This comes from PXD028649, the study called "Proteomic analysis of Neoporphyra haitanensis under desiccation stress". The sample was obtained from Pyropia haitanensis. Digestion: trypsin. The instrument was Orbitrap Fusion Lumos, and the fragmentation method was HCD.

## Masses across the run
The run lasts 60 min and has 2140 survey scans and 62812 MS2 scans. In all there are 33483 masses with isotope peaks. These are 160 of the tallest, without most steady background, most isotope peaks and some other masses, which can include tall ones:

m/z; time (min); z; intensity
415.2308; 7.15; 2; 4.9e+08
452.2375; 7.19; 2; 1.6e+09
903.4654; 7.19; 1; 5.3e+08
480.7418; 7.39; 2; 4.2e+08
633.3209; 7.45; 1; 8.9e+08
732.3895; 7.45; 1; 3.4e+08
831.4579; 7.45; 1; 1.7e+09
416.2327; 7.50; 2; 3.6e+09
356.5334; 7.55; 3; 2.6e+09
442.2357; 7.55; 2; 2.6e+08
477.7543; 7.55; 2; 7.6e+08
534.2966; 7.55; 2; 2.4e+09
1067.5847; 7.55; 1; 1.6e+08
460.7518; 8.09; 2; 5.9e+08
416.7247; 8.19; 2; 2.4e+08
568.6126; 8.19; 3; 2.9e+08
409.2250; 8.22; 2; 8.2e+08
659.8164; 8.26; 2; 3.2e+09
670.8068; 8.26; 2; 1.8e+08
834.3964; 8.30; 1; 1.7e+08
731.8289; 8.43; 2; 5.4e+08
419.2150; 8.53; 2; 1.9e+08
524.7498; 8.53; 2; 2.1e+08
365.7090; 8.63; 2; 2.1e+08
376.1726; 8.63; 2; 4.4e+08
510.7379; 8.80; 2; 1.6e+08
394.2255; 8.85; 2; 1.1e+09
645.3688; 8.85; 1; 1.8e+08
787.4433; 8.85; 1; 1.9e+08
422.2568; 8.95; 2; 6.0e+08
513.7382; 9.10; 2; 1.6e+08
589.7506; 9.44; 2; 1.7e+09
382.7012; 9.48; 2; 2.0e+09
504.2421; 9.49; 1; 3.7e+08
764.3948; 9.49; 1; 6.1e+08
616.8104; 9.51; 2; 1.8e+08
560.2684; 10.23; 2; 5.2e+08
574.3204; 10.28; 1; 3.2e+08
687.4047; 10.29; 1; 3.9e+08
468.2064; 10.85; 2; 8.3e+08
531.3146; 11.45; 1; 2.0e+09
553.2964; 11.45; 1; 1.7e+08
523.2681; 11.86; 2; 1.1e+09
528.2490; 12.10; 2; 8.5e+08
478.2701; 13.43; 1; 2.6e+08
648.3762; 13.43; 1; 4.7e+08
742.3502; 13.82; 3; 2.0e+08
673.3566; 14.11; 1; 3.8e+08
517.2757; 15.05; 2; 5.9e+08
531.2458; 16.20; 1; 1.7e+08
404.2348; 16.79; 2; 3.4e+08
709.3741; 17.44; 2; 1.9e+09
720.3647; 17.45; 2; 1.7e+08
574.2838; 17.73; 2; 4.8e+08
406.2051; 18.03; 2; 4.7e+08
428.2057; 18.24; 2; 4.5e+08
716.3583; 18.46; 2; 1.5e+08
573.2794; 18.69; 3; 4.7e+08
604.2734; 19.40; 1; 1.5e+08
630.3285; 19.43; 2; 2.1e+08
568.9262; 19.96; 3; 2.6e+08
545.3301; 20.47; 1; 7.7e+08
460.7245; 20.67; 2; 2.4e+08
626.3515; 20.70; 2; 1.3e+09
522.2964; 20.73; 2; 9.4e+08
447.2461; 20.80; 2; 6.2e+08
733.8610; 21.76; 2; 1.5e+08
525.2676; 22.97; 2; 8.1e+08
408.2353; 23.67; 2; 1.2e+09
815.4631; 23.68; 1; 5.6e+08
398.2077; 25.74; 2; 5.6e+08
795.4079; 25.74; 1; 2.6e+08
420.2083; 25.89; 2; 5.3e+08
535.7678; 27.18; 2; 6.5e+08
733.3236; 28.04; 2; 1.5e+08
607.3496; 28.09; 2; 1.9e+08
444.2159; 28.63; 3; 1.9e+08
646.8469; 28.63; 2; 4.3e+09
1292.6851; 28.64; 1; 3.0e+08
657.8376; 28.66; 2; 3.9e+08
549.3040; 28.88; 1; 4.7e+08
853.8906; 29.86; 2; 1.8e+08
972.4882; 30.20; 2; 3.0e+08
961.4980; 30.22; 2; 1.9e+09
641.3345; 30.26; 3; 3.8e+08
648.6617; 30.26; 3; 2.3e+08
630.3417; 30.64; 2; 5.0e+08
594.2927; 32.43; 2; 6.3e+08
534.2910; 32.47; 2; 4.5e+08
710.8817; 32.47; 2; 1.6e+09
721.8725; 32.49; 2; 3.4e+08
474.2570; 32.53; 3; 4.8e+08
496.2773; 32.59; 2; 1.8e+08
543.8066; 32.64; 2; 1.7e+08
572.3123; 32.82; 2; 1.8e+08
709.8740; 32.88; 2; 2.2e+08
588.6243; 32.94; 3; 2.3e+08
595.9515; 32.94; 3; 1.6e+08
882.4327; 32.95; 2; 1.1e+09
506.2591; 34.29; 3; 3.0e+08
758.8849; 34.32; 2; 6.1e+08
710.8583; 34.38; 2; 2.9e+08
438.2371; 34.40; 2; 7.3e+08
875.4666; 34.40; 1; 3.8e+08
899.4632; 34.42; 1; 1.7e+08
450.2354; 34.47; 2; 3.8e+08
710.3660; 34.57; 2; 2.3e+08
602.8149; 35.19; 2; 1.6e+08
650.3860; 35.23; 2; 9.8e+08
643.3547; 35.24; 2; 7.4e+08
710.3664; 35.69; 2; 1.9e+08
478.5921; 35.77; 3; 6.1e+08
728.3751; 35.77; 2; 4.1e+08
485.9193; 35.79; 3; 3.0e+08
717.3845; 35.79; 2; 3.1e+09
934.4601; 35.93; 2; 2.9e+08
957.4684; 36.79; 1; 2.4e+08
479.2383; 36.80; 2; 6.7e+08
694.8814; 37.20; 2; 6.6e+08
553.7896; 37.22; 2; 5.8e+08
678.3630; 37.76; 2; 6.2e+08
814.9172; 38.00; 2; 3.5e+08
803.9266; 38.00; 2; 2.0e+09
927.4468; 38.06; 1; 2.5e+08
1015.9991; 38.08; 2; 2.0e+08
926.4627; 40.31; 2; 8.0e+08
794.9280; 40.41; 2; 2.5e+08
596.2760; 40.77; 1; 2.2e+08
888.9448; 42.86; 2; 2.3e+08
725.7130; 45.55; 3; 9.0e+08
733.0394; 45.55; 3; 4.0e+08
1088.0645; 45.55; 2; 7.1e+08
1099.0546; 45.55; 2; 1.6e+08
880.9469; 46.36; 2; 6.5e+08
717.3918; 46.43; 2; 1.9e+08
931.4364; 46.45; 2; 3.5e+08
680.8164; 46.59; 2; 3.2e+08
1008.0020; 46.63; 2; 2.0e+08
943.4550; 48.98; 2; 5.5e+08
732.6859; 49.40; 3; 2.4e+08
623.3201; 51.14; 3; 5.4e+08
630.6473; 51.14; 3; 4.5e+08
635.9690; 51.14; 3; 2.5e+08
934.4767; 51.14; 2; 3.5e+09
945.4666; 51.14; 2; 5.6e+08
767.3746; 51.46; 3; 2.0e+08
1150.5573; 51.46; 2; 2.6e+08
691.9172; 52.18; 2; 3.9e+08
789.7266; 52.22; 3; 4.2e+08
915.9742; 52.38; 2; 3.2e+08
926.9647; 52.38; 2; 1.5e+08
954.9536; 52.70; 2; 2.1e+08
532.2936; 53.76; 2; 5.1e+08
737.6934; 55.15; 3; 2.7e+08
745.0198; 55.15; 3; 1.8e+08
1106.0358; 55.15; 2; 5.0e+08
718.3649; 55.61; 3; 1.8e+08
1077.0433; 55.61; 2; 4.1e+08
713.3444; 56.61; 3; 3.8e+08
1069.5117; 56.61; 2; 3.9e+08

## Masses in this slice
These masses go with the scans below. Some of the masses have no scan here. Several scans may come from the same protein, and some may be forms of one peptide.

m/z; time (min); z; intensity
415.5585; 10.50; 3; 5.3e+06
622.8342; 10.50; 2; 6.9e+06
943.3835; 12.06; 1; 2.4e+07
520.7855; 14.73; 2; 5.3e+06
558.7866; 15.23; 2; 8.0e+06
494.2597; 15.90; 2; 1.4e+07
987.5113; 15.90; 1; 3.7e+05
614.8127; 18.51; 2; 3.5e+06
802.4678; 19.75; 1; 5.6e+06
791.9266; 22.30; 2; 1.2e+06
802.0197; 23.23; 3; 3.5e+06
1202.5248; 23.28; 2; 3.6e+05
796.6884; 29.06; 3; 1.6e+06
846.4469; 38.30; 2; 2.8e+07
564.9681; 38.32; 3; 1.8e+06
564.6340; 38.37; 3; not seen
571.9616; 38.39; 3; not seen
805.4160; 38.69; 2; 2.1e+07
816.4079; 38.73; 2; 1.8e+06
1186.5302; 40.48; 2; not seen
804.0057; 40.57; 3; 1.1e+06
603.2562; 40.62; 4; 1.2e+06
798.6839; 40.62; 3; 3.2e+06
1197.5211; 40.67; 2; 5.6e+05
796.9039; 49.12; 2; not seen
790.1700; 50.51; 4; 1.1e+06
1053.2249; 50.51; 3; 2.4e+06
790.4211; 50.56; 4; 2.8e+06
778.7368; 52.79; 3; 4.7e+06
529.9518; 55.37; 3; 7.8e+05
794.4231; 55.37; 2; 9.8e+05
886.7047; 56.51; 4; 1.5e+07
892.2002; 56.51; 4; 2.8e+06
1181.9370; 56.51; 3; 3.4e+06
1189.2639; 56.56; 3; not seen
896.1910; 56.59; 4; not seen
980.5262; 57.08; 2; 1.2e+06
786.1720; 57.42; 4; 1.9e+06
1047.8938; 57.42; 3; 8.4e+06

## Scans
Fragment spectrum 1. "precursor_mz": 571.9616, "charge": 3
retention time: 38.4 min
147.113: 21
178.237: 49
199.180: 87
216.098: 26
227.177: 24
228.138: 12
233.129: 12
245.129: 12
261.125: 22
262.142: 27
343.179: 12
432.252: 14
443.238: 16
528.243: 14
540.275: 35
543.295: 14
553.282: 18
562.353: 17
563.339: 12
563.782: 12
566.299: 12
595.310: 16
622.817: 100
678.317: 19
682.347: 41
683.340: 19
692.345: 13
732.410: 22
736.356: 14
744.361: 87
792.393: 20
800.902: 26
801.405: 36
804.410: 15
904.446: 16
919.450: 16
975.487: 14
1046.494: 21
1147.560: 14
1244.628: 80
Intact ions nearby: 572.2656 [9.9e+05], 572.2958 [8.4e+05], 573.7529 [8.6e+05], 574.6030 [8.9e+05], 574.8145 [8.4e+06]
Ions assigned: no assignments
Hits: none found

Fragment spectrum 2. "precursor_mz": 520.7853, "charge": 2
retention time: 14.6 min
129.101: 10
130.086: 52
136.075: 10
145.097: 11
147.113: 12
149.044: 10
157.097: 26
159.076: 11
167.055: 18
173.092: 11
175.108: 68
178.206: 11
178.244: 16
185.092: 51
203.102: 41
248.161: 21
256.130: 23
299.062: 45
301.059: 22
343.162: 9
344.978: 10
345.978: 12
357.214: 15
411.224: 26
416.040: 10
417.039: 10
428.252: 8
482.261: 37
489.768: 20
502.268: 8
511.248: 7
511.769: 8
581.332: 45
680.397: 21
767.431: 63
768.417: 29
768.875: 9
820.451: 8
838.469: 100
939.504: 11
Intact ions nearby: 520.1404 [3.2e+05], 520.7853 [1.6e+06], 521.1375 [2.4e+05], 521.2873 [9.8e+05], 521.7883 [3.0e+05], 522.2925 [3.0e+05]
Ions assigned: {"y1+": 147.113, "y2+": 248.161, "y3+": 411.224, "y4+": 482.261, "y5+": 581.332, "y6+": 680.397, "y7+": 767.431, "y8+": 838.469, "b2+": 203.102, "y1-H2O+": 129.101, "y1-NH3+": 130.086, "y8-H2O+": 820.451, "b2-H2O+": 185.092, "b3-H2O+": 256.130, "b4-H2O+": 343.162, "a2+": 175.108, "internal TA-CO": 145.097, "internal AS": 159.076, "internal TA": 173.092, "internal ASVV": 357.214, "imm Y": 136.075}
Hits:
  TTASVVAYTK (confident, 99%)
Protein: Chaperone protein dnaK (dnaK, Q06W39, Pyropia haitanensis)

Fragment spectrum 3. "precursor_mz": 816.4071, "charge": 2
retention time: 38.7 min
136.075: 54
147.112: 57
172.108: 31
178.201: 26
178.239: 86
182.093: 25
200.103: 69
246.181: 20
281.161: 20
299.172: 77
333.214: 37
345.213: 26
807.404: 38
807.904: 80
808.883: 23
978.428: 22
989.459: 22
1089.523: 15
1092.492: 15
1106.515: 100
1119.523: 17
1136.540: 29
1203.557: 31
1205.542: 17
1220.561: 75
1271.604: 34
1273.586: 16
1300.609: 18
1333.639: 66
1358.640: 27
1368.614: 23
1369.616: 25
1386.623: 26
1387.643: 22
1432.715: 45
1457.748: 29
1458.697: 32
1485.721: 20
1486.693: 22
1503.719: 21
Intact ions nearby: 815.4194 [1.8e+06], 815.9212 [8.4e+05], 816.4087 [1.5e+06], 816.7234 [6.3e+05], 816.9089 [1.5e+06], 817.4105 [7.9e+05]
Ions assigned: {"y1+": 147.112, "y2+": 246.181, "y3+": 333.214, "y9+": 1106.515, "y10+": 1220.561, "y11+": 1333.639, "y12+": 1432.715, "y13+": 1503.719, "b2+": 200.103, "b3+": 299.172, "b9+": 989.459, "b10+": 1136.540, "b12+": 1386.623, "b13+": 1485.721, "y13-NH3+": 1486.693, "b2-H2O+": 182.093, "b3-H2O+": 281.161, "b10-NH3+": 1119.523, "b12-H2O+": 1368.614, "b12-NH3+": 1369.616, "a2+": 172.108, "a12+": 1358.640, "parent-H2O++": 807.404, "parent-NH3++": 807.904, "imm Y": 136.075}
Hits:
  QAVINPENTFYSVK + a sodium ion in place of a proton (+21.982 Da) (site open) (fairly confident, 90%)
Protein: Chaperone protein dnaK (dnaK, Q06W39, Pyropia haitanensis)

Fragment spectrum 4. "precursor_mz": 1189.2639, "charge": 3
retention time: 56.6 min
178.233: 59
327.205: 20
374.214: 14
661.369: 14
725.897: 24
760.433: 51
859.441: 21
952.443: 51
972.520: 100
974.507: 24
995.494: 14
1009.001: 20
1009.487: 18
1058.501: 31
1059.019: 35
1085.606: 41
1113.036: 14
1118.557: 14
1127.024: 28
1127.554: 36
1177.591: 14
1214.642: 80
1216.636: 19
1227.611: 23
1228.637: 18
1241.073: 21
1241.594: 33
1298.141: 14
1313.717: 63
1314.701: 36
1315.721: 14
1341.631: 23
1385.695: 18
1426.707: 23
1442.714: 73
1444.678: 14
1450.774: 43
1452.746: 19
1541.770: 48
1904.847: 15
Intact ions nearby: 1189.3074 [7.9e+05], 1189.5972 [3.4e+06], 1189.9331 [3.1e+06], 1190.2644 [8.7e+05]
Ions assigned: {"y7+": 661.369, "y8+": 760.433, "y10+": 972.520, "y11+": 1085.606, "y12+": 1214.642, "y13+": 1313.717, "y14+": 1450.774, "y14++": 725.897, "b20++": 952.443, "b21++": 1009.001, "b22++": 1058.501}
Hits:
  VDGSVGTVGITSHAADELGDIVHVELPDVGASVTAR plus a sodium ion in place of a proton (+21.982 Da), site not determined (tentative, 40%)
  other (tentative, 60%)
Protein: Uncharacterized protein (I4F81_004963, A0ACC3BXF7, Pyropia yezoensis), if the peptide is right

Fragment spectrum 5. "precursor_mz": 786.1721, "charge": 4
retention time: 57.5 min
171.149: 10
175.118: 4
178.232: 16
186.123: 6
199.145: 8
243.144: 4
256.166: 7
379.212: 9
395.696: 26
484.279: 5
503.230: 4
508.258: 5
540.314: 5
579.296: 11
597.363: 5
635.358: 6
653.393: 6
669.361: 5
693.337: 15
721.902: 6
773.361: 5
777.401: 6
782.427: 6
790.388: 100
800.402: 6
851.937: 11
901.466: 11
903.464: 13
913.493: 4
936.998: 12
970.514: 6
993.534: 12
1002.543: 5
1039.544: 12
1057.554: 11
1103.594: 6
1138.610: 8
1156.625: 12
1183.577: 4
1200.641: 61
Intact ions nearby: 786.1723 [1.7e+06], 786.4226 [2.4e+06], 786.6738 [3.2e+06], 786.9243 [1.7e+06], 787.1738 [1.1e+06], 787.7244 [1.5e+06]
Ions assigned: {"y1+": 175.118, "y3+": 379.212, "y4+": 508.258, "y5+": 579.296, "y6+": 693.337, "y7+": 790.388, "y7++": 395.696, "y8+": 903.464, "y9+": 1002.543, "y10+": 1103.594, "y11+": 1200.641, "y14++": 721.902, "y16++": 851.937, "y17++": 901.466, "y18++": 936.998, "y19++": 993.534, "b2+": 199.145, "b3+": 256.166, "b5+": 484.279, "b6+": 597.363, "b10+": 970.514, "b11+": 1057.554, "b12+": 1156.625, "y7-NH3+": 773.361, "y15-H2O++": 777.401, "b11-H2O+": 1039.544, "b12-H2O+": 1138.610, "a2+": 171.149, "internal GK": 186.123, "internal GGK": 243.144}
Hits:
  VVGIDLGTTNSVIAVMEGGKPTVIPNAEGFR (confident, 99%)
Protein: Chaperone protein dnaK (dnaK, Q06W39, Pyropia haitanensis)

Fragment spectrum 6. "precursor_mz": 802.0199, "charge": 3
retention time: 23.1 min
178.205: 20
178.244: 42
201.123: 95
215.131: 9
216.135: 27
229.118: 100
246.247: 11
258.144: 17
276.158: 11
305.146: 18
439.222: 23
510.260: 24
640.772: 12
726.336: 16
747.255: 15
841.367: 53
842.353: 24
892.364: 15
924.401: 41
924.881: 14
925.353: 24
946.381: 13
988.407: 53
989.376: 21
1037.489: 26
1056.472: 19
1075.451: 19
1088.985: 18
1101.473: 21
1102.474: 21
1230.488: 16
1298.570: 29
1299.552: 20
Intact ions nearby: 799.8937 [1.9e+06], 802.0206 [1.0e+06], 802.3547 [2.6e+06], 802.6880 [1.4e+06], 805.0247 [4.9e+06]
Ions assigned: {"y2+": 276.158, "y3+": 439.222, "y4+": 510.260, "y6+": 726.336, "y7+": 841.367, "y8+": 988.407, "b2+": 229.118, "y2-H2O+": 258.144, "y8-CH4SO+": 924.401, "y9-CH4SO+": 1037.489, "a2+": 201.123, "internal SK": 216.135, "internal PEEM(+15.99)DE": 747.255}
Hits:
  VELSKPEEM(+15.99)DELM(+15.99)DSEAYEK (fairly confident, 90%)
Protein: Uncharacterized protein (I4F81_004963, A0ACC3BXF7, Pyropia yezoensis)

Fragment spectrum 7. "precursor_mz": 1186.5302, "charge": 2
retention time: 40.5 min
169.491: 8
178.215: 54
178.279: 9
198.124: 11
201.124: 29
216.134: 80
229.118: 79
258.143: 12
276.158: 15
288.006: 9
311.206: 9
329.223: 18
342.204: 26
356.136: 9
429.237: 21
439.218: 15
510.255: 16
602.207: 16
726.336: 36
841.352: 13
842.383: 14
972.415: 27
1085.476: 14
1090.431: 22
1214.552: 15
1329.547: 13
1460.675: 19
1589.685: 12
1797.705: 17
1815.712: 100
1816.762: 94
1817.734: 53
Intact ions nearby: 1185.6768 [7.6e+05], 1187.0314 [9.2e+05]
Compared with scan 6, this peptide measures about 31.99 Da lighter. Recurring here: that scan's b2+, y2+, y3+, y4+, y6+ and y7+.
Ions assigned: {"y2+": 276.158, "y3+": 439.218, "y4+": 510.255, "y6+": 726.336, "y7+": 841.352, "y8+": 972.415, "y9+": 1085.476, "y11+": 1329.547, "y15+": 1815.712, "b2+": 229.118, "b3+": 342.204, "b4+": 429.237, "y2-H2O+": 258.143, "y15-H2O+": 1797.705, "a2+": 201.124, "internal SK-H2O": 198.124, "internal SK": 216.134}
Hits:
  VELSKPEEMDELMDSEAYEK (confident, 99%)
Protein: Uncharacterized protein (I4F81_004963, A0ACC3BXF7, Pyropia yezoensis)

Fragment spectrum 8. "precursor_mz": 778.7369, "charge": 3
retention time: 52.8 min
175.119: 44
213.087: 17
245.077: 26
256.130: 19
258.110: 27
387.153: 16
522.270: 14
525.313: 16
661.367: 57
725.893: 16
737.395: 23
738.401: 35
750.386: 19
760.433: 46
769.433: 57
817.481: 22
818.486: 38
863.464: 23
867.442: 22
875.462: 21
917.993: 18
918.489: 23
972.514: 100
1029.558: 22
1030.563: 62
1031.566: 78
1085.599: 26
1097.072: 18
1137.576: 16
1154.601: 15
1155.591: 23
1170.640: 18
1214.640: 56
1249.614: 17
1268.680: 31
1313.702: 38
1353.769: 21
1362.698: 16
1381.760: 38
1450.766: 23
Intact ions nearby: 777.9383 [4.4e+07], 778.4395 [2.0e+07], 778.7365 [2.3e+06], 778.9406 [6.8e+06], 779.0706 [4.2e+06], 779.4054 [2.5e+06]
Ions assigned: {"y1+": 175.119, "y7+": 661.367, "y8+": 760.433, "y9+": 875.462, "y10+": 972.514, "y11+": 1085.599, "y12+": 1214.640, "y13+": 1313.702, "y14+": 1450.766, "y14++": 725.893, "y18++": 917.993, "b3+": 258.110, "b4+": 387.153, "b12+": 1249.614, "b13+": 1362.698, "internal PD": 213.087, "internal DE": 245.077, "y18++ iso1": 918.489}
Hits:
  AADELGDIVHVELPDVGASVTAR (confident, 99%)
Protein: Uncharacterized protein (I4F81_004963, A0ACC3BXF7, Pyropia yezoensis)

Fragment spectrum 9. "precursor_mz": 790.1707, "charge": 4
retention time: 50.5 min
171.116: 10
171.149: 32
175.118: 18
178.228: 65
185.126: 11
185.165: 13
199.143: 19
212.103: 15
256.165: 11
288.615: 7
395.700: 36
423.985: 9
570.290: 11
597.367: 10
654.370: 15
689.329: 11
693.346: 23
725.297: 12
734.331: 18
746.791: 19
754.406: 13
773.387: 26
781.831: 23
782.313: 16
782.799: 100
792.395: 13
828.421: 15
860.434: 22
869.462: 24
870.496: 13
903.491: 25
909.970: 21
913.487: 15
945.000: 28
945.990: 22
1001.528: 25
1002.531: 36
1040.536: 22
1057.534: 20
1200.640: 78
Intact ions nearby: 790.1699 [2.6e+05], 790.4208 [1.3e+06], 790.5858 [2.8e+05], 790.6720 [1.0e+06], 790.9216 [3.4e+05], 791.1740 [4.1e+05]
Relative to scan 5, the neutral mass is about 15.99 Da heavier. The peaks in common include scan 5's b2+, b3+, b6+, b11+, y1+, y7++, y9+ and y11+. Shifted by that mass, divided by the ion's charge: scan 5's y18++ to 945.000, y19++ to 1001.528.
Ions assigned: {"y1+": 175.118, "y7++": 395.700, "y9+": 1002.531, "y11+": 1200.640, "y18++": 945.000, "y19++": 1001.528, "b2+": 199.143, "b3+": 256.165, "b6+": 597.367, "b7+": 654.370, "b11+": 1057.534, "b11-NH3+": 1040.536, "a2+": 171.149}
Hits:
  VVGIDLGTTNSVIAVM(+15.99)EGGKPTVIPNAEGFR (fairly confident, 90%)
Protein: Chaperone protein dnaK (dnaK, Q06W39, Pyropia haitanensis)

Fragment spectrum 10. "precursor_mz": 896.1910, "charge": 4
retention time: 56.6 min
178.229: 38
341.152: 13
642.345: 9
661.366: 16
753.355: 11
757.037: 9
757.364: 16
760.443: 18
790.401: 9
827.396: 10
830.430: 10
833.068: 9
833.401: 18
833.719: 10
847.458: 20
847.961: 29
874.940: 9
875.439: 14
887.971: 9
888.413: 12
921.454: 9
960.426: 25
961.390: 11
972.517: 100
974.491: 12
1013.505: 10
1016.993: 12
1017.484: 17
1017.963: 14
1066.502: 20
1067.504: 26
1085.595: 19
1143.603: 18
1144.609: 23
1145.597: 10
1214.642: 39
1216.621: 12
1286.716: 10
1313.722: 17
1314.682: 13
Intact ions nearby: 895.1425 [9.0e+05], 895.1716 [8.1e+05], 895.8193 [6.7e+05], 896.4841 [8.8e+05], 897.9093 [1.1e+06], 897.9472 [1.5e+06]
Ions assigned: {"y7+": 661.366, "y8+": 760.443, "y10+": 972.517, "y11+": 1085.595, "y12+": 1214.642, "y13+": 1313.722, "b20++": 960.426, "b22++": 1066.502, "b23+++": 757.037, "b25+++": 833.068, "b29+++": 974.491, "b4-H2O+": 341.152, "b25+++ iso1": 833.401}
Hits:
  VDGSVGTVGITSHAADELGDIVHVELPDVGASVTAR plus a calcium ion in place of two protons (+37.947 Da), site not determined (tentative, 40%)
  other (tentative, 60%)
Protein: Uncharacterized protein (I4F81_004963, A0ACC3BXF7, Pyropia yezoensis), if the peptide is right

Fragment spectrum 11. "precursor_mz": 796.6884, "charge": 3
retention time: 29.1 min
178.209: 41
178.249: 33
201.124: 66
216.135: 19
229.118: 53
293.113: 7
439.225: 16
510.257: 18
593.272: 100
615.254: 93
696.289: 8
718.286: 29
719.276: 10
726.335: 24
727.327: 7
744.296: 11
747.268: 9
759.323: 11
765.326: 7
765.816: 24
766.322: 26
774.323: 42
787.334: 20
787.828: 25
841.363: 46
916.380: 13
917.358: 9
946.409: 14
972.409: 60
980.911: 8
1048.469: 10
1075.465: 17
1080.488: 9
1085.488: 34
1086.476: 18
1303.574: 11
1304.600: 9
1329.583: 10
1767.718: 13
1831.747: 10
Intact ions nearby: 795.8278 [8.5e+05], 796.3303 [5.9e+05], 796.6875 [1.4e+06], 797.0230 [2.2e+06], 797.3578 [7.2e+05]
Relative to scan 6, the neutral mass is about 15.99 Da lighter. Shared peaks include that scan's b2+, y3+, y4+, y6+ and y7+. Shifted by that mass: that scan's y8+ to 972.409.
Ions assigned: {"y3+": 439.225, "y4+": 510.257, "y6+": 726.335, "y7+": 841.363, "y8+": 972.409, "y9+": 1085.488, "y11+": 1329.583, "y15+": 1831.747, "y15++": 916.380, "y18++": 1080.488, "b2+": 229.118, "b11+": 1303.574, "a2+": 201.124}
Hits:
  VELSKPEEM(+15.99)DELMDSEAYEK (fairly confident, 90%)
Protein: Uncharacterized protein (I4F81_004963, A0ACC3BXF7, Pyropia yezoensis)

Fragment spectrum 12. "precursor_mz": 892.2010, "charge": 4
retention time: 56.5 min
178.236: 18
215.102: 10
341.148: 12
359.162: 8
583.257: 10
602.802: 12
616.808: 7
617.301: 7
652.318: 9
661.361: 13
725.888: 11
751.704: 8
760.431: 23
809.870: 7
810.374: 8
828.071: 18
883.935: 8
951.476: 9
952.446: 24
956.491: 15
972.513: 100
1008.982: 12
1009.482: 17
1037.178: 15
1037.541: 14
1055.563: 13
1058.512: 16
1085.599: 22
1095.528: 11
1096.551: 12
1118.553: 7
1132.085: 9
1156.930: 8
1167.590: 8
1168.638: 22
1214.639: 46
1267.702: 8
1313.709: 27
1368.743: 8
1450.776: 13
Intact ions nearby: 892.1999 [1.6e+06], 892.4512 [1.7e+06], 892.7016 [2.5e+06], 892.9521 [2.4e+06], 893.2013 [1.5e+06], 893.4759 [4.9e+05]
Ions assigned: no assignments
Hits: no reliable match

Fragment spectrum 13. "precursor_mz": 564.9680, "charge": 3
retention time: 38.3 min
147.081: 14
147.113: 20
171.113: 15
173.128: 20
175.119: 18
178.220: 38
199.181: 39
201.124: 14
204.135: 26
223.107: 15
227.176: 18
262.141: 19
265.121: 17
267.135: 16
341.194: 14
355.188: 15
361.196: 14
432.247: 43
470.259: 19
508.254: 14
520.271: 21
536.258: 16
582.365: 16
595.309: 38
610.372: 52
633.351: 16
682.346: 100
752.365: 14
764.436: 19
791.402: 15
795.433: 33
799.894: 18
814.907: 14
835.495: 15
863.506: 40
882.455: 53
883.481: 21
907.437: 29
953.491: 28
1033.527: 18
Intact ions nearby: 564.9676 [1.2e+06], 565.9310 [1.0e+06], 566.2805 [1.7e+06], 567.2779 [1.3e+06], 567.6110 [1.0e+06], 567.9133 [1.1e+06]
Ions assigned: {"y1+": 147.113, "y2+": 262.141, "y4+": 432.247, "y5+": 595.309, "y6+": 682.346, "y7+": 795.433, "y8+": 882.455, "y9+": 953.491, "b2+": 227.176, "b4+": 470.259, "a2+": 199.181, "internal GL": 171.113, "internal SL-CO": 173.128, "internal SL": 201.124}
Hits:
  IINEPTAASLSYGLDK at M+1 (confident, 99%)
Protein: a variant or close relative of Chaperone protein dnaK (dnaK, Q06W39, Pyropia haitanensis)

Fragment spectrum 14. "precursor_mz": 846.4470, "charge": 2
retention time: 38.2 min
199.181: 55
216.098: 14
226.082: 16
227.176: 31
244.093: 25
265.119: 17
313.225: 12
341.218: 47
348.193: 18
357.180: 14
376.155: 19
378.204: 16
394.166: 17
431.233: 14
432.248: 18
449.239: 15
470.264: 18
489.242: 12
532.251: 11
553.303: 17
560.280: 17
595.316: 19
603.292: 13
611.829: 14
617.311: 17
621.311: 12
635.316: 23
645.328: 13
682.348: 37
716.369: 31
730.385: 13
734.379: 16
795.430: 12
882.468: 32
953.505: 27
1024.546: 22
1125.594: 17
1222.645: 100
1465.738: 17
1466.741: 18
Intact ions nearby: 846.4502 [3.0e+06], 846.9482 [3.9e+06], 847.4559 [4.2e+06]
Ions assigned: {"y4+": 432.248, "y5+": 595.316, "y6+": 682.348, "y7+": 795.430, "y8+": 882.468, "y9+": 953.505, "y10+": 1024.546, "y11+": 1125.594, "y12+": 1222.645, "y12++": 611.829, "y14+": 1465.738, "b2+": 227.176, "b3+": 341.218, "b4+": 470.264, "a2+": 199.181, "a3+": 313.225, "internal NE-CO": 216.098, "internal NE": 244.093, "internal INE": 357.180, "y14+ iso1": 1466.741}
Hits:
  IINEPTAASLSYGLDK (confident, 99%)
Protein: a variant or close relative of Chaperone protein dnaK (dnaK, Q06W39, Pyropia haitanensis)

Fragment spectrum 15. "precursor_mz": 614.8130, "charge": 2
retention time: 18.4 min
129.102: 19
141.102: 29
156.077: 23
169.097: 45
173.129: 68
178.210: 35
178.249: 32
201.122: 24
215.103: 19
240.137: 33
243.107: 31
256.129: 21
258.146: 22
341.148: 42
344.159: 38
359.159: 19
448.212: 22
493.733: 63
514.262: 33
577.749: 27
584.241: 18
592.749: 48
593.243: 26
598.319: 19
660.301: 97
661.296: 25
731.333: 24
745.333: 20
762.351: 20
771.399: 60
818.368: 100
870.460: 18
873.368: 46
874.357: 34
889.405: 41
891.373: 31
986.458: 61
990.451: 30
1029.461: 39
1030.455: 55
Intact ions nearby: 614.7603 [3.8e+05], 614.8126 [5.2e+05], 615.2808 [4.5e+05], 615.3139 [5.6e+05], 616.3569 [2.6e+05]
Ions assigned: {"y1+": 156.077, "y2+": 243.107, "y3+": 344.159, "y5+": 514.262, "y8+": 771.399, "y9+": 870.460, "b2+": 215.103, "b4+": 359.159, "b4-H2O+": 341.148}
Hits:
  VDGSVGTVGITSH (confident, 99%)
Protein: Uncharacterized protein (I4F81_004963, A0ACC3BXF7, Pyropia yezoensis)

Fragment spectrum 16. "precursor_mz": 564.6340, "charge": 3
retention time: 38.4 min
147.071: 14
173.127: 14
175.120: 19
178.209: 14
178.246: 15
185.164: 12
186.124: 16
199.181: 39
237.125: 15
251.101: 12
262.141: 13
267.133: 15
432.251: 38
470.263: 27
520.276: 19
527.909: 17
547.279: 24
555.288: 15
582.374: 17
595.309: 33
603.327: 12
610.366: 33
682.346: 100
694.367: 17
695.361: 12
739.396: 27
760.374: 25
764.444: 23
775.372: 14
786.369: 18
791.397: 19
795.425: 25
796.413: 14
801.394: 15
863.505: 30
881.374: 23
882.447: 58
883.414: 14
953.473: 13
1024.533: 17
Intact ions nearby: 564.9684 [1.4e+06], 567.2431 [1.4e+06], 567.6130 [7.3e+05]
Same neutral mass as scan 14, at another charge and at about the same time. The peaks in common include that scan's b4+, y4+, y5+, y6+, y7+ and y10+.
Ions assigned: {"y2+": 262.141, "y4+": 432.251, "y5+": 595.309, "y6+": 682.346, "y7+": 795.425, "y8+": 882.447, "y10+": 1024.533, "b4+": 470.263, "b7+": 739.396, "a2+": 199.181, "internal SY": 251.101}
Hits:
  IINEPTAASLSYGLDK (confident, 99%)
Protein: a variant or close relative of Chaperone protein dnaK (dnaK, Q06W39, Pyropia haitanensis)

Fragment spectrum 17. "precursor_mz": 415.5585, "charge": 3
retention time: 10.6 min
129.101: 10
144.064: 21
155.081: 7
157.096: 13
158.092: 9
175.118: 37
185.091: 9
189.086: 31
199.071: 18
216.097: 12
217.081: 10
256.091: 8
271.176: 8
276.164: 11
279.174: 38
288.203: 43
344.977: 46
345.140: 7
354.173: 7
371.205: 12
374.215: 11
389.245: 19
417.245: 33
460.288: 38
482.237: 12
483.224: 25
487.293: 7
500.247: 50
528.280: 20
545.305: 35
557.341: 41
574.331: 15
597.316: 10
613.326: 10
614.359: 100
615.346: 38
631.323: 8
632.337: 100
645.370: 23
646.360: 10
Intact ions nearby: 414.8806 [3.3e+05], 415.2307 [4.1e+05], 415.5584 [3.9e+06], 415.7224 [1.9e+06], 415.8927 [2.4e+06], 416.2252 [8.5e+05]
Ions assigned: {"y1+": 175.118, "y2+": 288.203, "y3+": 417.245, "y4+": 545.305, "y5+": 632.337, "b3+": 371.205, "b4+": 500.247, "b5+": 613.326, "y1-NH3+": 158.092, "y2-NH3+": 271.176, "y4-NH3+": 528.280, "b3-NH3+": 354.173, "b4-H2O+": 482.237, "b4-NH3+": 483.224, "internal SQ": 216.097, "internal SQE": 345.140}
Hits:
  KQNEISQEIR (confident, 99%)
Protein: Chaperone protein dnaK (dnaK, Q06W39, Pyropia haitanensis)

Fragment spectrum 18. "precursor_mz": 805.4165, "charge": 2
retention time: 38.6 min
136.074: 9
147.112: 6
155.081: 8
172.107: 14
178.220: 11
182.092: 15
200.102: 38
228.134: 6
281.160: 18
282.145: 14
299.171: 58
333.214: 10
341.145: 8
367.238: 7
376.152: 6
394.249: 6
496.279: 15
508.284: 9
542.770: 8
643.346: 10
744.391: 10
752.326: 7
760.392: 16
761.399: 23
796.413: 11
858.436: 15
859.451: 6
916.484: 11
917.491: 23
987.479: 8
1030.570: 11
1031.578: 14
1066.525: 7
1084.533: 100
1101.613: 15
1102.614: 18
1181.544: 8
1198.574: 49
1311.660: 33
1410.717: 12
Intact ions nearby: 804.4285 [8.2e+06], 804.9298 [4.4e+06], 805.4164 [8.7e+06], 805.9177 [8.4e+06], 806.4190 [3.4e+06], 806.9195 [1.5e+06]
Compared with scan 3, this peptide measures about 21.98 Da lighter. Shared peaks include scan 3's b2+, b3+, y1+ and y3+. Shifted by that mass: scan 3's y9+ to 1084.533, y10+ to 1198.574, y11+ to 1311.660, y12+ to 1410.717.
Ions assigned: {"y1+": 147.112, "y3+": 333.214, "y4+": 496.279, "y5+": 643.346, "y6+": 744.391, "y7+": 858.436, "y8+": 987.479, "y9+": 1084.533, "y9++": 542.770, "y10+": 1198.574, "y11+": 1311.660, "y12+": 1410.717, "b2+": 200.102, "b3+": 299.171, "y9-H2O+": 1066.525, "y10-NH3+": 1181.544, "b2-H2O+": 182.092, "b3-H2O+": 281.160, "b3-NH3+": 282.145, "b4-H2O+": 394.249, "b5-H2O+": 508.284, "a2+": 172.107, "parent-H2O++": 796.413, "internal IN": 228.134, "internal NPE": 341.145, "internal PENTFY": 752.326, "imm Y": 136.074}
Hits:
  QAVINPENTFYSVK (confident, 99%)
Protein: Chaperone protein dnaK (dnaK, Q06W39, Pyropia haitanensis)

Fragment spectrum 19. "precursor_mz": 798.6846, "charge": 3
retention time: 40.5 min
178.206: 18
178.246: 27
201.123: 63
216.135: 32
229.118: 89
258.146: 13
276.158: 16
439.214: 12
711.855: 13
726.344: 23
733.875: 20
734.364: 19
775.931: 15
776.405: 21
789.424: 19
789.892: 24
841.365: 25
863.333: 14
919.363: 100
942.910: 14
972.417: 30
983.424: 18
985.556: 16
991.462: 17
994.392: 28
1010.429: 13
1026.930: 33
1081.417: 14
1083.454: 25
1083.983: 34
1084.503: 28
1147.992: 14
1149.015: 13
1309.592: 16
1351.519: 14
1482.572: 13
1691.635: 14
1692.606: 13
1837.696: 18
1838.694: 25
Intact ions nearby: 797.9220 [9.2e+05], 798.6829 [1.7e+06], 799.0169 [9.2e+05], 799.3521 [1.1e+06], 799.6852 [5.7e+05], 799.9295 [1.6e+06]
Compared with scan 7, this peptide measures about 21.99 Da heavier. Recurring here: that scan's b2+, y2+, y3+ and y6+. Moved by the same mass: scan 7's y7+ to 863.333, y8+ to 994.392, y11+ to 1351.519, y15+ to 1837.696.
Ions assigned: {"y2+": 276.158, "y3+": 439.214, "y6+": 726.344, "y7+": 863.333, "y8+": 994.392, "y11+": 1351.519, "y12+": 1482.572, "y15+": 1837.696, "y15++": 919.363, "y16++": 983.424, "y17++": 1026.930, "y18++": 1083.454, "y19++": 1147.992, "b2+": 229.118, "b16++": 942.910, "y2-H2O+": 258.146, "a2+": 201.123, "internal SK": 216.135, "y15+ iso1": 1838.694}
Hits:
  VELSKPEEMDELMDSEAYEK plus a sodium ion in place of a proton (+21.982 Da), site not determined (fairly confident, 90%)
Protein: Uncharacterized protein (I4F81_004963, A0ACC3BXF7, Pyropia yezoensis)

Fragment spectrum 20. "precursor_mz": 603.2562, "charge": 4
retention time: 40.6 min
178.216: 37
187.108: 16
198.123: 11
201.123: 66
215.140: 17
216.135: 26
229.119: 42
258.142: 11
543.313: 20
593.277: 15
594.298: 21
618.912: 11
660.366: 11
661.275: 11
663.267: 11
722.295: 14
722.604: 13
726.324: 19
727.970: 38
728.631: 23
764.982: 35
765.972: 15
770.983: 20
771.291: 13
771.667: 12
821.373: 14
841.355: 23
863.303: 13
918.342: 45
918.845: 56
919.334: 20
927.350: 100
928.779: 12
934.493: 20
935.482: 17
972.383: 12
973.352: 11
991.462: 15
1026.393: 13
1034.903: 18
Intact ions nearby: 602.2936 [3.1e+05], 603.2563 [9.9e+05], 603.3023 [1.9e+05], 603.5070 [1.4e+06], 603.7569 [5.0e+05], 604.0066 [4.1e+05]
Against scan 7, the neutral mass is about 37.95 Da heavier. Shared peaks include scan 7's b2+, y6+ and y7+.
Ions assigned: {"y6+": 726.324, "y7+": 841.355, "y8+": 972.383, "y15++": 927.350, "y16+++": 661.275, "y17++": 1034.903, "y18+++": 727.970, "y19+++": 770.983, "b2+": 229.119, "b7+": 821.373, "b11++": 663.267, "y2-H2O+": 258.142, "y12-NH3++": 722.295, "y15-H2O++": 918.342, "y15-NH3++": 918.845, "y17-NH3++": 1026.393, "a2+": 201.123, "internal SK-H2O": 198.123, "internal SK": 216.135}
Hits:
  VELSKPEEMDELMDSEAYEK plus a calcium ion in place of two protons (+37.947 Da), site not determined (fairly confident, 90%)
Protein: Uncharacterized protein (I4F81_004963, A0ACC3BXF7, Pyropia yezoensis)

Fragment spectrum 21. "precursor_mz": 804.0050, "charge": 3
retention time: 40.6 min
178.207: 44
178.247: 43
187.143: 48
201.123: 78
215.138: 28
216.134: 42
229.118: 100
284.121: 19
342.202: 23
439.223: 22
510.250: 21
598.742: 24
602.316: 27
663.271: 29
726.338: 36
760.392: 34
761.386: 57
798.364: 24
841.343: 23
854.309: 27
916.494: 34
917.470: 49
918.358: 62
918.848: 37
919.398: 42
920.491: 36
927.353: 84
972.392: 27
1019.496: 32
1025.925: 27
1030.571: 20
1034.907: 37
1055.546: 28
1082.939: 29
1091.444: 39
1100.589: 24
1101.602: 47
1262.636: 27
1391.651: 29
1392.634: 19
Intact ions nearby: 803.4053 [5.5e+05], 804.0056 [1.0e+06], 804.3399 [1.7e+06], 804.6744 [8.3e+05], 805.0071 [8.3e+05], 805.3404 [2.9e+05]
Same neutral mass as scan 20, in a different charge state and at about the same time. Recurring here: scan 20's b2+, b11++, y6+, y7+, y8+, y15++ and y17++.
Ions assigned: {"y3+": 439.223, "y4+": 510.250, "y6+": 726.338, "y7+": 841.343, "y8+": 972.392, "y15++": 927.353, "y17++": 1034.907, "y18++": 1091.444, "b2+": 229.118, "b3+": 342.202, "b10++": 598.742, "b11++": 663.271, "y18-NH3++": 1082.939, "a2+": 201.123}
Hits:
  VELSKPEEMDELMDSEAYEK, carrying a calcium ion in place of two protons (+37.947 Da) at an undetermined site (fairly confident, 90%)
Protein: Uncharacterized protein (I4F81_004963, A0ACC3BXF7, Pyropia yezoensis)

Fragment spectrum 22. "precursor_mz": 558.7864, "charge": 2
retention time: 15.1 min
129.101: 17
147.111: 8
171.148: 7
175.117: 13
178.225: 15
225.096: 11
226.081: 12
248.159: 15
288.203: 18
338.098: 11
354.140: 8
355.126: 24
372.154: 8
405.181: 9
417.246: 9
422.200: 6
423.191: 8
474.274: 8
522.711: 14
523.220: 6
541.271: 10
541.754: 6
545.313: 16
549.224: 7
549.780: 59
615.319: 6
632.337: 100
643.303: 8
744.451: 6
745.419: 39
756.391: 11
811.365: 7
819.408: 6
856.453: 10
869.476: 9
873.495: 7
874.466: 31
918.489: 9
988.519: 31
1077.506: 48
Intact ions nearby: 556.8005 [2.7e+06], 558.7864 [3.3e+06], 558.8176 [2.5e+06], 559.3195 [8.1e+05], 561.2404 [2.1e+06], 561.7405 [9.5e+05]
Compared with scan 17, this peptide measures about 128.10 Da lighter. The peaks in common include that scan's y1+, y2+, y3+, y4+ and y5+. Moved by the same mass: that scan's b4+ to 372.154 (b3+ here).
Ions assigned: {"y1+": 175.117, "y2+": 288.203, "y3+": 417.246, "y4+": 545.313, "y5+": 632.337, "y6+": 745.419, "y7+": 874.466, "y8+": 988.519, "b3+": 372.154, "y5-NH3+": 615.319, "y7-H2O+": 856.453, "b2-H2O+": 225.096, "b2-NH3+": 226.081, "b3-H2O+": 354.140, "b3-NH3+": 355.126, "b7-H2O+": 811.365, "parent-H2O++": 549.780}
Hits:
  QNEISQEIR (confident, 99%)
Protein: Chaperone protein dnaK (dnaK, Q06W39, Pyropia haitanensis)

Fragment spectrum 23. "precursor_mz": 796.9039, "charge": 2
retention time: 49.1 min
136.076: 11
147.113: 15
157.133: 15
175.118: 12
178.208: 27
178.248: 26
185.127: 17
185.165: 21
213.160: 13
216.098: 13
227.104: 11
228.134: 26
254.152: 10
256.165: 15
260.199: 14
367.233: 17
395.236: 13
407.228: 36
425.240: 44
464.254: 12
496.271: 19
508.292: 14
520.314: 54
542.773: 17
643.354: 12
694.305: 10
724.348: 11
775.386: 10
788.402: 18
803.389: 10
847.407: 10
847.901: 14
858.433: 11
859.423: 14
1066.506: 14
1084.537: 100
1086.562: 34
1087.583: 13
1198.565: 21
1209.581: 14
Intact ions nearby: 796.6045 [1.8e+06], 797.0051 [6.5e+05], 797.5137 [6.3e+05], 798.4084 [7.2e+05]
Against scan 18, the neutral mass is about 17.03 Da lighter. Shared peaks include scan 18's y1+, y4+, y5+, y7+, y9+, y9++ and y10+.
Ions assigned: {"y1+": 147.113, "y4+": 496.271, "y5+": 643.354, "y7+": 858.433, "y9+": 1084.537, "y9++": 542.773, "y10+": 1198.565, "b4+": 395.236, "y9-H2O+": 1066.506, "a3+": 254.152, "a4+": 367.233, "parent-NH3++": 788.402, "imm Y": 136.076}
Hits:
  (-17.03)-QAVINPENTFYSVK (fairly confident, 90%)
Protein: Chaperone protein dnaK (dnaK, Q06W39, Pyropia haitanensis)

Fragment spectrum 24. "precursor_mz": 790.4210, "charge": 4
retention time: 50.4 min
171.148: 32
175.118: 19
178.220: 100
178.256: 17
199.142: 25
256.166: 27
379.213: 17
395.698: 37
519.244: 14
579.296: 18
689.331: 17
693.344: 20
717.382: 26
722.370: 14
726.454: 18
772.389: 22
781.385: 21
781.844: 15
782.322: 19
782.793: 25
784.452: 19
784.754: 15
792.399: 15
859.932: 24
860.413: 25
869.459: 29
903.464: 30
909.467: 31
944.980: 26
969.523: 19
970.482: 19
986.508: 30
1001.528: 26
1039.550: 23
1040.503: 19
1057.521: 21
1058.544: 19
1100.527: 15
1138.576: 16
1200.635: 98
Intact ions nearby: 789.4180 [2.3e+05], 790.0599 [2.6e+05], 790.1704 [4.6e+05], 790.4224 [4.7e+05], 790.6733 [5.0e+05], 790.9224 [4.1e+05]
Ions assigned: {"y1+": 175.118, "y3+": 379.213, "y5+": 579.296, "y6+": 693.344, "y7++": 395.698, "y8+": 903.464, "y11+": 1200.635, "y16++": 859.932, "y17++": 909.467, "y18++": 944.980, "y19++": 1001.528, "b2+": 199.142, "b3+": 256.166, "y7-H2O+": 772.389, "y19-CH4SO++": 969.523, "b11-H2O+": 1039.550, "a2+": 171.148}
Hits:
  VVGIDLGTTNSVIAVM(+15.99)EGGKPTVIPNAEGFR at M+1 (fairly confident, 90%)
Protein: Chaperone protein dnaK (dnaK, Q06W39, Pyropia haitanensis)

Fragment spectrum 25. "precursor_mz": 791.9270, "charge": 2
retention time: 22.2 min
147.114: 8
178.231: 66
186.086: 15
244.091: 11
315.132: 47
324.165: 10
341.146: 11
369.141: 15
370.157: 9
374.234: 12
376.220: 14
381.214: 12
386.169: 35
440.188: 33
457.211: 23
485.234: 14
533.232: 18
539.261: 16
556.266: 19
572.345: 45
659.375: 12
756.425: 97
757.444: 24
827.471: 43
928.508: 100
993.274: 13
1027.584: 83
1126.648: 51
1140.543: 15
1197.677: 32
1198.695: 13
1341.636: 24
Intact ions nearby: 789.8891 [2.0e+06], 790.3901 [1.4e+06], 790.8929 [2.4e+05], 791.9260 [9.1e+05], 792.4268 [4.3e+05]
Ions assigned: {"y1+": 147.114, "y4+": 376.220, "y6+": 572.345, "y7+": 659.375, "y8+": 756.425, "y9+": 827.471, "y10+": 928.508, "y11+": 1027.584, "y12+": 1126.648, "y13+": 1197.677, "b2+": 186.086, "b3+": 315.132, "b4+": 386.169, "b5+": 457.211, "b6+": 556.266, "b4-NH3+": 369.141, "internal PSPV": 381.214}
Hits:
  ANEAAVVTAPSPVSAAK (confident, 99%)
Protein: Uncharacterized protein (I4F81_009675, A0ACC3CA85, Pyropia yezoensis)

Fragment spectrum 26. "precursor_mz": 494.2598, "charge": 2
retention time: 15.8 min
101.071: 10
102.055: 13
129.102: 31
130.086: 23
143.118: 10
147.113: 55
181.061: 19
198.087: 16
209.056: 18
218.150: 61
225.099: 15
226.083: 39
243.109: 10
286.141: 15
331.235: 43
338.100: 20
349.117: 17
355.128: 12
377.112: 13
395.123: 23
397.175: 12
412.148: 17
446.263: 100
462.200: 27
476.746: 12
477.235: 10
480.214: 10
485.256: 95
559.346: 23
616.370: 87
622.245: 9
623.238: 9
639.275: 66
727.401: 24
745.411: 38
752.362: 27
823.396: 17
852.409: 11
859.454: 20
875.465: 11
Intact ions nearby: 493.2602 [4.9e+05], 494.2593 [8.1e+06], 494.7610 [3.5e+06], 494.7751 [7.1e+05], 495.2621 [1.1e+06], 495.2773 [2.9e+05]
Ions assigned: {"y1+": 147.113, "y2+": 218.150, "y3+": 331.235, "y4+": 446.263, "y5+": 559.346, "y6+": 616.370, "y7+": 745.411, "y8+": 859.454, "b2+": 243.109, "y1-H2O+": 129.102, "y1-NH3+": 130.086, "y7-H2O+": 727.401, "b2-H2O+": 225.099, "b2-NH3+": 226.083, "b3-NH3+": 355.128, "b4-NH3+": 412.148, "b6-H2O+": 639.275, "b7-H2O+": 752.362, "b8-H2O+": 823.396, "a1+": 101.071, "parent-H2O++": 485.256, "internal GID": 286.141, "imm E": 102.055}
Hits:
  QNEGIDLAK (confident, 99%)
Protein: Chaperone protein dnaK (dnaK, Q06W39, Pyropia haitanensis)

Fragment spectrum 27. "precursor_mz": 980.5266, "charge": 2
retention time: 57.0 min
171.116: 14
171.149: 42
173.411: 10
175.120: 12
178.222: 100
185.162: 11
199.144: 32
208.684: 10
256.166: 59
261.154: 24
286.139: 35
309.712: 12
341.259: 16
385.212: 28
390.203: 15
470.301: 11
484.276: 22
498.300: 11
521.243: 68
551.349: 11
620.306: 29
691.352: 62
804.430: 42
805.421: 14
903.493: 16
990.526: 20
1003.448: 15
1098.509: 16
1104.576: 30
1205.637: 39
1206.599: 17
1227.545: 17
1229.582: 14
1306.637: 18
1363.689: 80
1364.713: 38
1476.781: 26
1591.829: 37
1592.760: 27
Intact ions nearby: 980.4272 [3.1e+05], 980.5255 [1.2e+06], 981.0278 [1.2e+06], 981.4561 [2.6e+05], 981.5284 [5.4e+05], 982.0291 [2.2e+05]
Relative to scan 5, this peptide measures about 1181.62 Da lighter. Shared peaks include scan 5's b2+, b3+ and b5+.
Ions assigned: {"y3+": 261.154, "y4+": 390.203, "y5+": 521.243, "y6+": 620.306, "y7+": 691.352, "y8+": 804.430, "y9+": 903.493, "y10+": 990.526, "y11+": 1104.576, "y12+": 1205.637, "y14+": 1363.689, "y15+": 1476.781, "y16+": 1591.829, "b2+": 199.144, "b3+": 256.166, "b5+": 484.276, "a2+": 171.149, "internal GID": 286.139, "internal VGID": 385.212}
Hits:
  VVGIDLGTTNSVIAVMEGGK (confident, 99%)
Protein: Chaperone protein dnaK (dnaK, Q06W39, Pyropia haitanensis)

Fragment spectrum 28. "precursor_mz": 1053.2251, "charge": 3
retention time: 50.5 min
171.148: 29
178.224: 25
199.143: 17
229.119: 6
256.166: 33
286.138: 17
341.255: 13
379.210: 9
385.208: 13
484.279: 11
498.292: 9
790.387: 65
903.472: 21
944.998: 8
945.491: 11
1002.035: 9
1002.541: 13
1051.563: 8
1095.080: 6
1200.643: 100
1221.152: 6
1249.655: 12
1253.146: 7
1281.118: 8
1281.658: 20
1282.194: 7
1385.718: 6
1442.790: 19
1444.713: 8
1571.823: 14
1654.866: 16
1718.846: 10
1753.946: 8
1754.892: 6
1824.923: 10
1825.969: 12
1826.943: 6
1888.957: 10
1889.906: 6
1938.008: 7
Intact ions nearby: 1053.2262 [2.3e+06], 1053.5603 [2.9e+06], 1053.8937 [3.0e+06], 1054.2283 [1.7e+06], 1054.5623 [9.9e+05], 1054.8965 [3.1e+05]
The same neutral mass as scan 9, in a different charge state and at about the same time. Recurring here: scan 9's b2+, b3+, y9+, y11+ and y18++.
Ions assigned: {"y3+": 379.210, "y7+": 790.387, "y8+": 903.472, "y9+": 1002.541, "y11+": 1200.643, "y14+": 1442.790, "y15+": 1571.823, "y16+": 1718.846, "y18+": 1888.957, "y18++": 944.998, "b2+": 199.143, "b3+": 256.166, "b5+": 484.279, "y16-CH4SO+": 1654.866, "b18-H2O+": 1754.892, "a2+": 171.148, "internal ID": 229.119, "internal GID": 286.138, "internal VGID": 385.208}
Hits:
  VVGIDLGTTNSVIAVM(+15.99)EGGKPTVIPNAEGFR (fairly confident, 90%)
Protein: Chaperone protein dnaK (dnaK, Q06W39, Pyropia haitanensis)

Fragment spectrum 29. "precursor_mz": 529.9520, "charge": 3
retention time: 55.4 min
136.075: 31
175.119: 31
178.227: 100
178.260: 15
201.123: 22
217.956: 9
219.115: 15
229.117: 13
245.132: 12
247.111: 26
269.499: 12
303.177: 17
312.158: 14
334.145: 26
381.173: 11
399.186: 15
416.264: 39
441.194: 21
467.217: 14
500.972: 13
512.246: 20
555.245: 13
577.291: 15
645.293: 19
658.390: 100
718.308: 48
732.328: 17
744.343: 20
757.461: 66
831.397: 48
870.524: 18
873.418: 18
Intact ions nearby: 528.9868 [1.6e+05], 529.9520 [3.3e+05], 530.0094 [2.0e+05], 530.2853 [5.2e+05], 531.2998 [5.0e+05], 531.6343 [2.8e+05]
Ions assigned: {"y1+": 175.119, "y2+": 303.177, "y3+": 416.264, "y5+": 658.390, "y6+": 757.461, "b6+": 555.245, "b7+": 718.308, "b8+": 831.397, "imm Y": 136.075}
Hits:
  VADPDGYLVELIQR (confident, 99%)
Protein: Uncharacterized protein (I4F81_003260, A0ACC3BS12, Pyropia yezoensis)

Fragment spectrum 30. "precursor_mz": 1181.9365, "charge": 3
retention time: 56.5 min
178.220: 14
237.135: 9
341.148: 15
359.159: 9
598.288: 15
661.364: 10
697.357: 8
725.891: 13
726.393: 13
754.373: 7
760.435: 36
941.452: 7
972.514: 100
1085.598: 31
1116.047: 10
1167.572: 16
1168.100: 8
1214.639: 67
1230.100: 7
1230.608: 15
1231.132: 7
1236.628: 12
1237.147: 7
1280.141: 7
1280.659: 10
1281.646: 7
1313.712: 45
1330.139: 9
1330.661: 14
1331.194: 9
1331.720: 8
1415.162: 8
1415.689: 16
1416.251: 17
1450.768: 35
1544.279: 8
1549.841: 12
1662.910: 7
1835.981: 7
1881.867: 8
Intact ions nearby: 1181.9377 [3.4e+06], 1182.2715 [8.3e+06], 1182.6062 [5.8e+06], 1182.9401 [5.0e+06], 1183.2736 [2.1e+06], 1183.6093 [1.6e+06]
Against scan 8, the neutral mass is about 1209.60 Da heavier. Recurring here: scan 8's y7+, y8+, y10+, y11+, y12+, y13+, y14+ and y14++.
Ions assigned: {"y7+": 661.364, "y8+": 760.435, "y10+": 972.514, "y11+": 1085.598, "y12+": 1214.639, "y13+": 1313.712, "y14+": 1450.768, "y14++": 725.891, "y15+": 1549.841, "y16+": 1662.910, "b4+": 359.159, "b14+": 1281.646, "b20+": 1881.867, "b20++": 941.452, "b23++": 1116.047, "b25++": 1230.100, "b4-H2O+": 341.148, "b7-H2O+": 598.288, "b8-H2O+": 697.357, "b9-H2O+": 754.373, "internal VH": 237.135, "y14++ iso1": 726.393, "b25++ iso1": 1230.608}
Hits:
  VDGSVGTVGITSHAADELGDIVHVELPDVGASVTAR (fairly confident, 90%)
Protein: Uncharacterized protein (I4F81_004963, A0ACC3BXF7, Pyropia yezoensis)

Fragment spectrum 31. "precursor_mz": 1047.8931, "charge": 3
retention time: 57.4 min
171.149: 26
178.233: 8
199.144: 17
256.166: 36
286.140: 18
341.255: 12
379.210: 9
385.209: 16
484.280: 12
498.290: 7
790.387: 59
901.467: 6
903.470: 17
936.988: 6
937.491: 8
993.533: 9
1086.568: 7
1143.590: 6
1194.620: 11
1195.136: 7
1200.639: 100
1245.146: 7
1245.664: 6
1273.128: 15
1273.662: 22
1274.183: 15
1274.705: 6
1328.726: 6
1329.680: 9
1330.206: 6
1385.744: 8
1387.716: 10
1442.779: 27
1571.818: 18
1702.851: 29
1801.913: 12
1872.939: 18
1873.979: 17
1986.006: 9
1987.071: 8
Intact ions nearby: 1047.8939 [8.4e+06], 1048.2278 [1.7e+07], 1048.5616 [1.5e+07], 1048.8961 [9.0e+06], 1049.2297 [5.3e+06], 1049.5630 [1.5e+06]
The same neutral mass as scan 5, in a different charge state and at about the same time. The peaks in common include scan 5's b5+, y3+, y7+, y8+, y11+, y17++, y18++ and y19++.
Ions assigned: {"y3+": 379.210, "y7+": 790.387, "y8+": 903.470, "y11+": 1200.639, "y12+": 1328.726, "y13+": 1385.744, "y14+": 1442.779, "y15+": 1571.818, "y16+": 1702.851, "y17+": 1801.913, "y17++": 901.467, "y18+": 1872.939, "y18++": 936.988, "y19++": 993.533, "y21++": 1086.568, "y22++": 1143.590, "y26++": 1329.680, "b2+": 199.144, "b3+": 256.166, "b5+": 484.280, "b26-NH3++": 1273.662, "a2+": 171.149, "internal GID": 286.140, "internal VGID": 385.209, "y18++ iso1": 937.491}
Hits:
  VVGIDLGTTNSVIAVMEGGKPTVIPNAEGFR (confident, 99%)
Protein: Chaperone protein dnaK (dnaK, Q06W39, Pyropia haitanensis)

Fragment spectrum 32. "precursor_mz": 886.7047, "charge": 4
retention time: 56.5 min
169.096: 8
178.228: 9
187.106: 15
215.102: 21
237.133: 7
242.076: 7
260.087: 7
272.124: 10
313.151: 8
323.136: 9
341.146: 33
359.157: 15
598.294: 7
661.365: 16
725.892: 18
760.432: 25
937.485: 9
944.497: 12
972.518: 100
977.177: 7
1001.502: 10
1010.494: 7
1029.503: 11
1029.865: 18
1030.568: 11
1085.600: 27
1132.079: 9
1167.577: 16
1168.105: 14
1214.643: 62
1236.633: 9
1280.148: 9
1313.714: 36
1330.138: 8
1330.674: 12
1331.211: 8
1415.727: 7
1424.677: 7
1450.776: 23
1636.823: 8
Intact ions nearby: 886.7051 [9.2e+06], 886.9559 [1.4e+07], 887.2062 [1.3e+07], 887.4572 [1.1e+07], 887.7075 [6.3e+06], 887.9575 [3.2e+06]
The same neutral mass as scan 30, in a different charge state and at about the same time. Recurring here: that scan's y7+, y8+, y10+, y11+, y12+, y13+, y14+ and y14++.
Ions assigned: {"y7+": 661.365, "y8+": 760.432, "y10+": 972.518, "y11+": 1085.600, "y12+": 1214.643, "y13+": 1313.714, "y14+": 1450.776, "y14++": 725.892, "y22++": 1132.079, "y23++": 1167.577, "y33++": 1636.823, "b2+": 215.102, "b3+": 272.124, "b4+": 359.157, "b4-H2O+": 341.146, "b7-H2O+": 598.294, "a2+": 187.106, "internal VH": 237.133, "internal DGS-H2O": 242.076, "internal DGS": 260.087}
Hits:
  VDGSVGTVGITSHAADELGDIVHVELPDVGASVTAR (fairly confident, 90%)
Protein: Uncharacterized protein (I4F81_004963, A0ACC3BXF7, Pyropia yezoensis)

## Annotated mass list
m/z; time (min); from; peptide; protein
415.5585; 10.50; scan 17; KQNEISQEIR; dnaK
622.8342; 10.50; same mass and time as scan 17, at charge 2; KQNEISQEIR; dnaK
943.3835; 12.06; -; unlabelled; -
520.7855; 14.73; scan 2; TTASVVAYTK; dnaK
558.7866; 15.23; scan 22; QNEISQEIR; dnaK
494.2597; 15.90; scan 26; QNEGIDLAK; dnaK
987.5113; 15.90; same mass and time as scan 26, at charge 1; QNEGIDLAK; dnaK
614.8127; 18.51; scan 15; VDGSVGTVGITSH; Uncharacterized protein (A0ACC3BXF7)
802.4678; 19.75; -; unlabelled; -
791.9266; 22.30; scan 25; ANEAAVVTAPSPVSAAK; Uncharacterized protein (A0ACC3CA85)
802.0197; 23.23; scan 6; VELSKPEEM(+15.99)DELM(+15.99)DSEAYEK; Uncharacterized protein (A0ACC3BXF7)
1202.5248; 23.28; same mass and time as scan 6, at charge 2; VELSKPEEM(+15.99)DELM(+15.99)DSEAYEK; Uncharacterized protein (A0ACC3BXF7)
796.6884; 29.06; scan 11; VELSKPEEM(+15.99)DELMDSEAYEK; Uncharacterized protein (A0ACC3BXF7)
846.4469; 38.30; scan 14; IINEPTAASLSYGLDK; a variant or close relative of dnaK
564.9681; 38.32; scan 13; IINEPTAASLSYGLDK at M+1; a variant or close relative of dnaK
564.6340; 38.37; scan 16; IINEPTAASLSYGLDK; a variant or close relative of dnaK
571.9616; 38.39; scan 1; unlabelled; -
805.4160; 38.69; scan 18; QAVINPENTFYSVK; dnaK
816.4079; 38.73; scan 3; QAVINPENTFYSVK plus a sodium ion in place of a proton (+21.982 Da), site not determined; dnaK
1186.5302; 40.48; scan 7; VELSKPEEMDELMDSEAYEK; Uncharacterized protein (A0ACC3BXF7)
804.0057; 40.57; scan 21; VELSKPEEMDELMDSEAYEK plus a calcium ion in place of two protons (+37.947 Da), site not determined; Uncharacterized protein (A0ACC3BXF7)
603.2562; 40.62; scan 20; VELSKPEEMDELMDSEAYEK, carrying a calcium ion in place of two protons (+37.947 Da) at an undetermined site; Uncharacterized protein (A0ACC3BXF7)
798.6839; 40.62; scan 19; VELSKPEEMDELMDSEAYEK with a sodium ion in place of a proton (+21.982 Da) (unlocalised); Uncharacterized protein (A0ACC3BXF7)
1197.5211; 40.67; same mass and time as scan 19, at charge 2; VELSKPEEMDELMDSEAYEK plus a sodium ion in place of a proton (+21.982 Da), site not determined; Uncharacterized protein (A0ACC3BXF7)
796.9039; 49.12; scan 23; (-17.03)-QAVINPENTFYSVK; dnaK
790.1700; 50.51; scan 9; VVGIDLGTTNSVIAVM(+15.99)EGGKPTVIPNAEGFR; dnaK
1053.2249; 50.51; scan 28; VVGIDLGTTNSVIAVM(+15.99)EGGKPTVIPNAEGFR; dnaK
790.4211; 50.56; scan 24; VVGIDLGTTNSVIAVM(+15.99)EGGKPTVIPNAEGFR at M+1; dnaK
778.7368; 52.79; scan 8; AADELGDIVHVELPDVGASVTAR; Uncharacterized protein (A0ACC3BXF7)
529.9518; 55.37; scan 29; VADPDGYLVELIQR; Uncharacterized protein (A0ACC3BS12)
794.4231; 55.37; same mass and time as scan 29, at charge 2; VADPDGYLVELIQR; Uncharacterized protein (A0ACC3BS12)
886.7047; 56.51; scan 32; VDGSVGTVGITSHAADELGDIVHVELPDVGASVTAR; Uncharacterized protein (A0ACC3BXF7)
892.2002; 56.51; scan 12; unlabelled; -
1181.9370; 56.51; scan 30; VDGSVGTVGITSHAADELGDIVHVELPDVGASVTAR; Uncharacterized protein (A0ACC3BXF7)
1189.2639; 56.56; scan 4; VDGSVGTVGITSHAADELGDIVHVELPDVGASVTAR and a sodium ion in place of a proton (+21.982 Da), position not fixed by the fragments (only a guess); Uncharacterized protein (A0ACC3BXF7), if the peptide is right
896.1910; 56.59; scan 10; VDGSVGTVGITSHAADELGDIVHVELPDVGASVTAR with a calcium ion in place of two protons (+37.947 Da); the site is not settled (only a guess); Uncharacterized protein (A0ACC3BXF7), if the peptide is right
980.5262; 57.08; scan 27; VVGIDLGTTNSVIAVMEGGK; dnaK
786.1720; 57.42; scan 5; VVGIDLGTTNSVIAVMEGGKPTVIPNAEGFR; dnaK
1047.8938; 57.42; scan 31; VVGIDLGTTNSVIAVMEGGKPTVIPNAEGFR; dnaK

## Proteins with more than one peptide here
- Scans 2, 3, 5, 9, 13, 14, 16, 17, 18, 22, 23, 24, 26, 27, 28 and 31: 8 peptides of Chaperone protein dnaK (dnaK, Q06W39, Pyropia haitanensis) or of its close relatives.
- Scans 6, 7, 8, 11, 15, 19, 20, 21, 30 and 32: 4 peptides of Uncharacterized protein (I4F81_004963, A0ACC3BXF7, Pyropia yezoensis). These scans cover residues 63-98 and 148-167 of its 172 residues. Scans 4 and 10 may belong here too.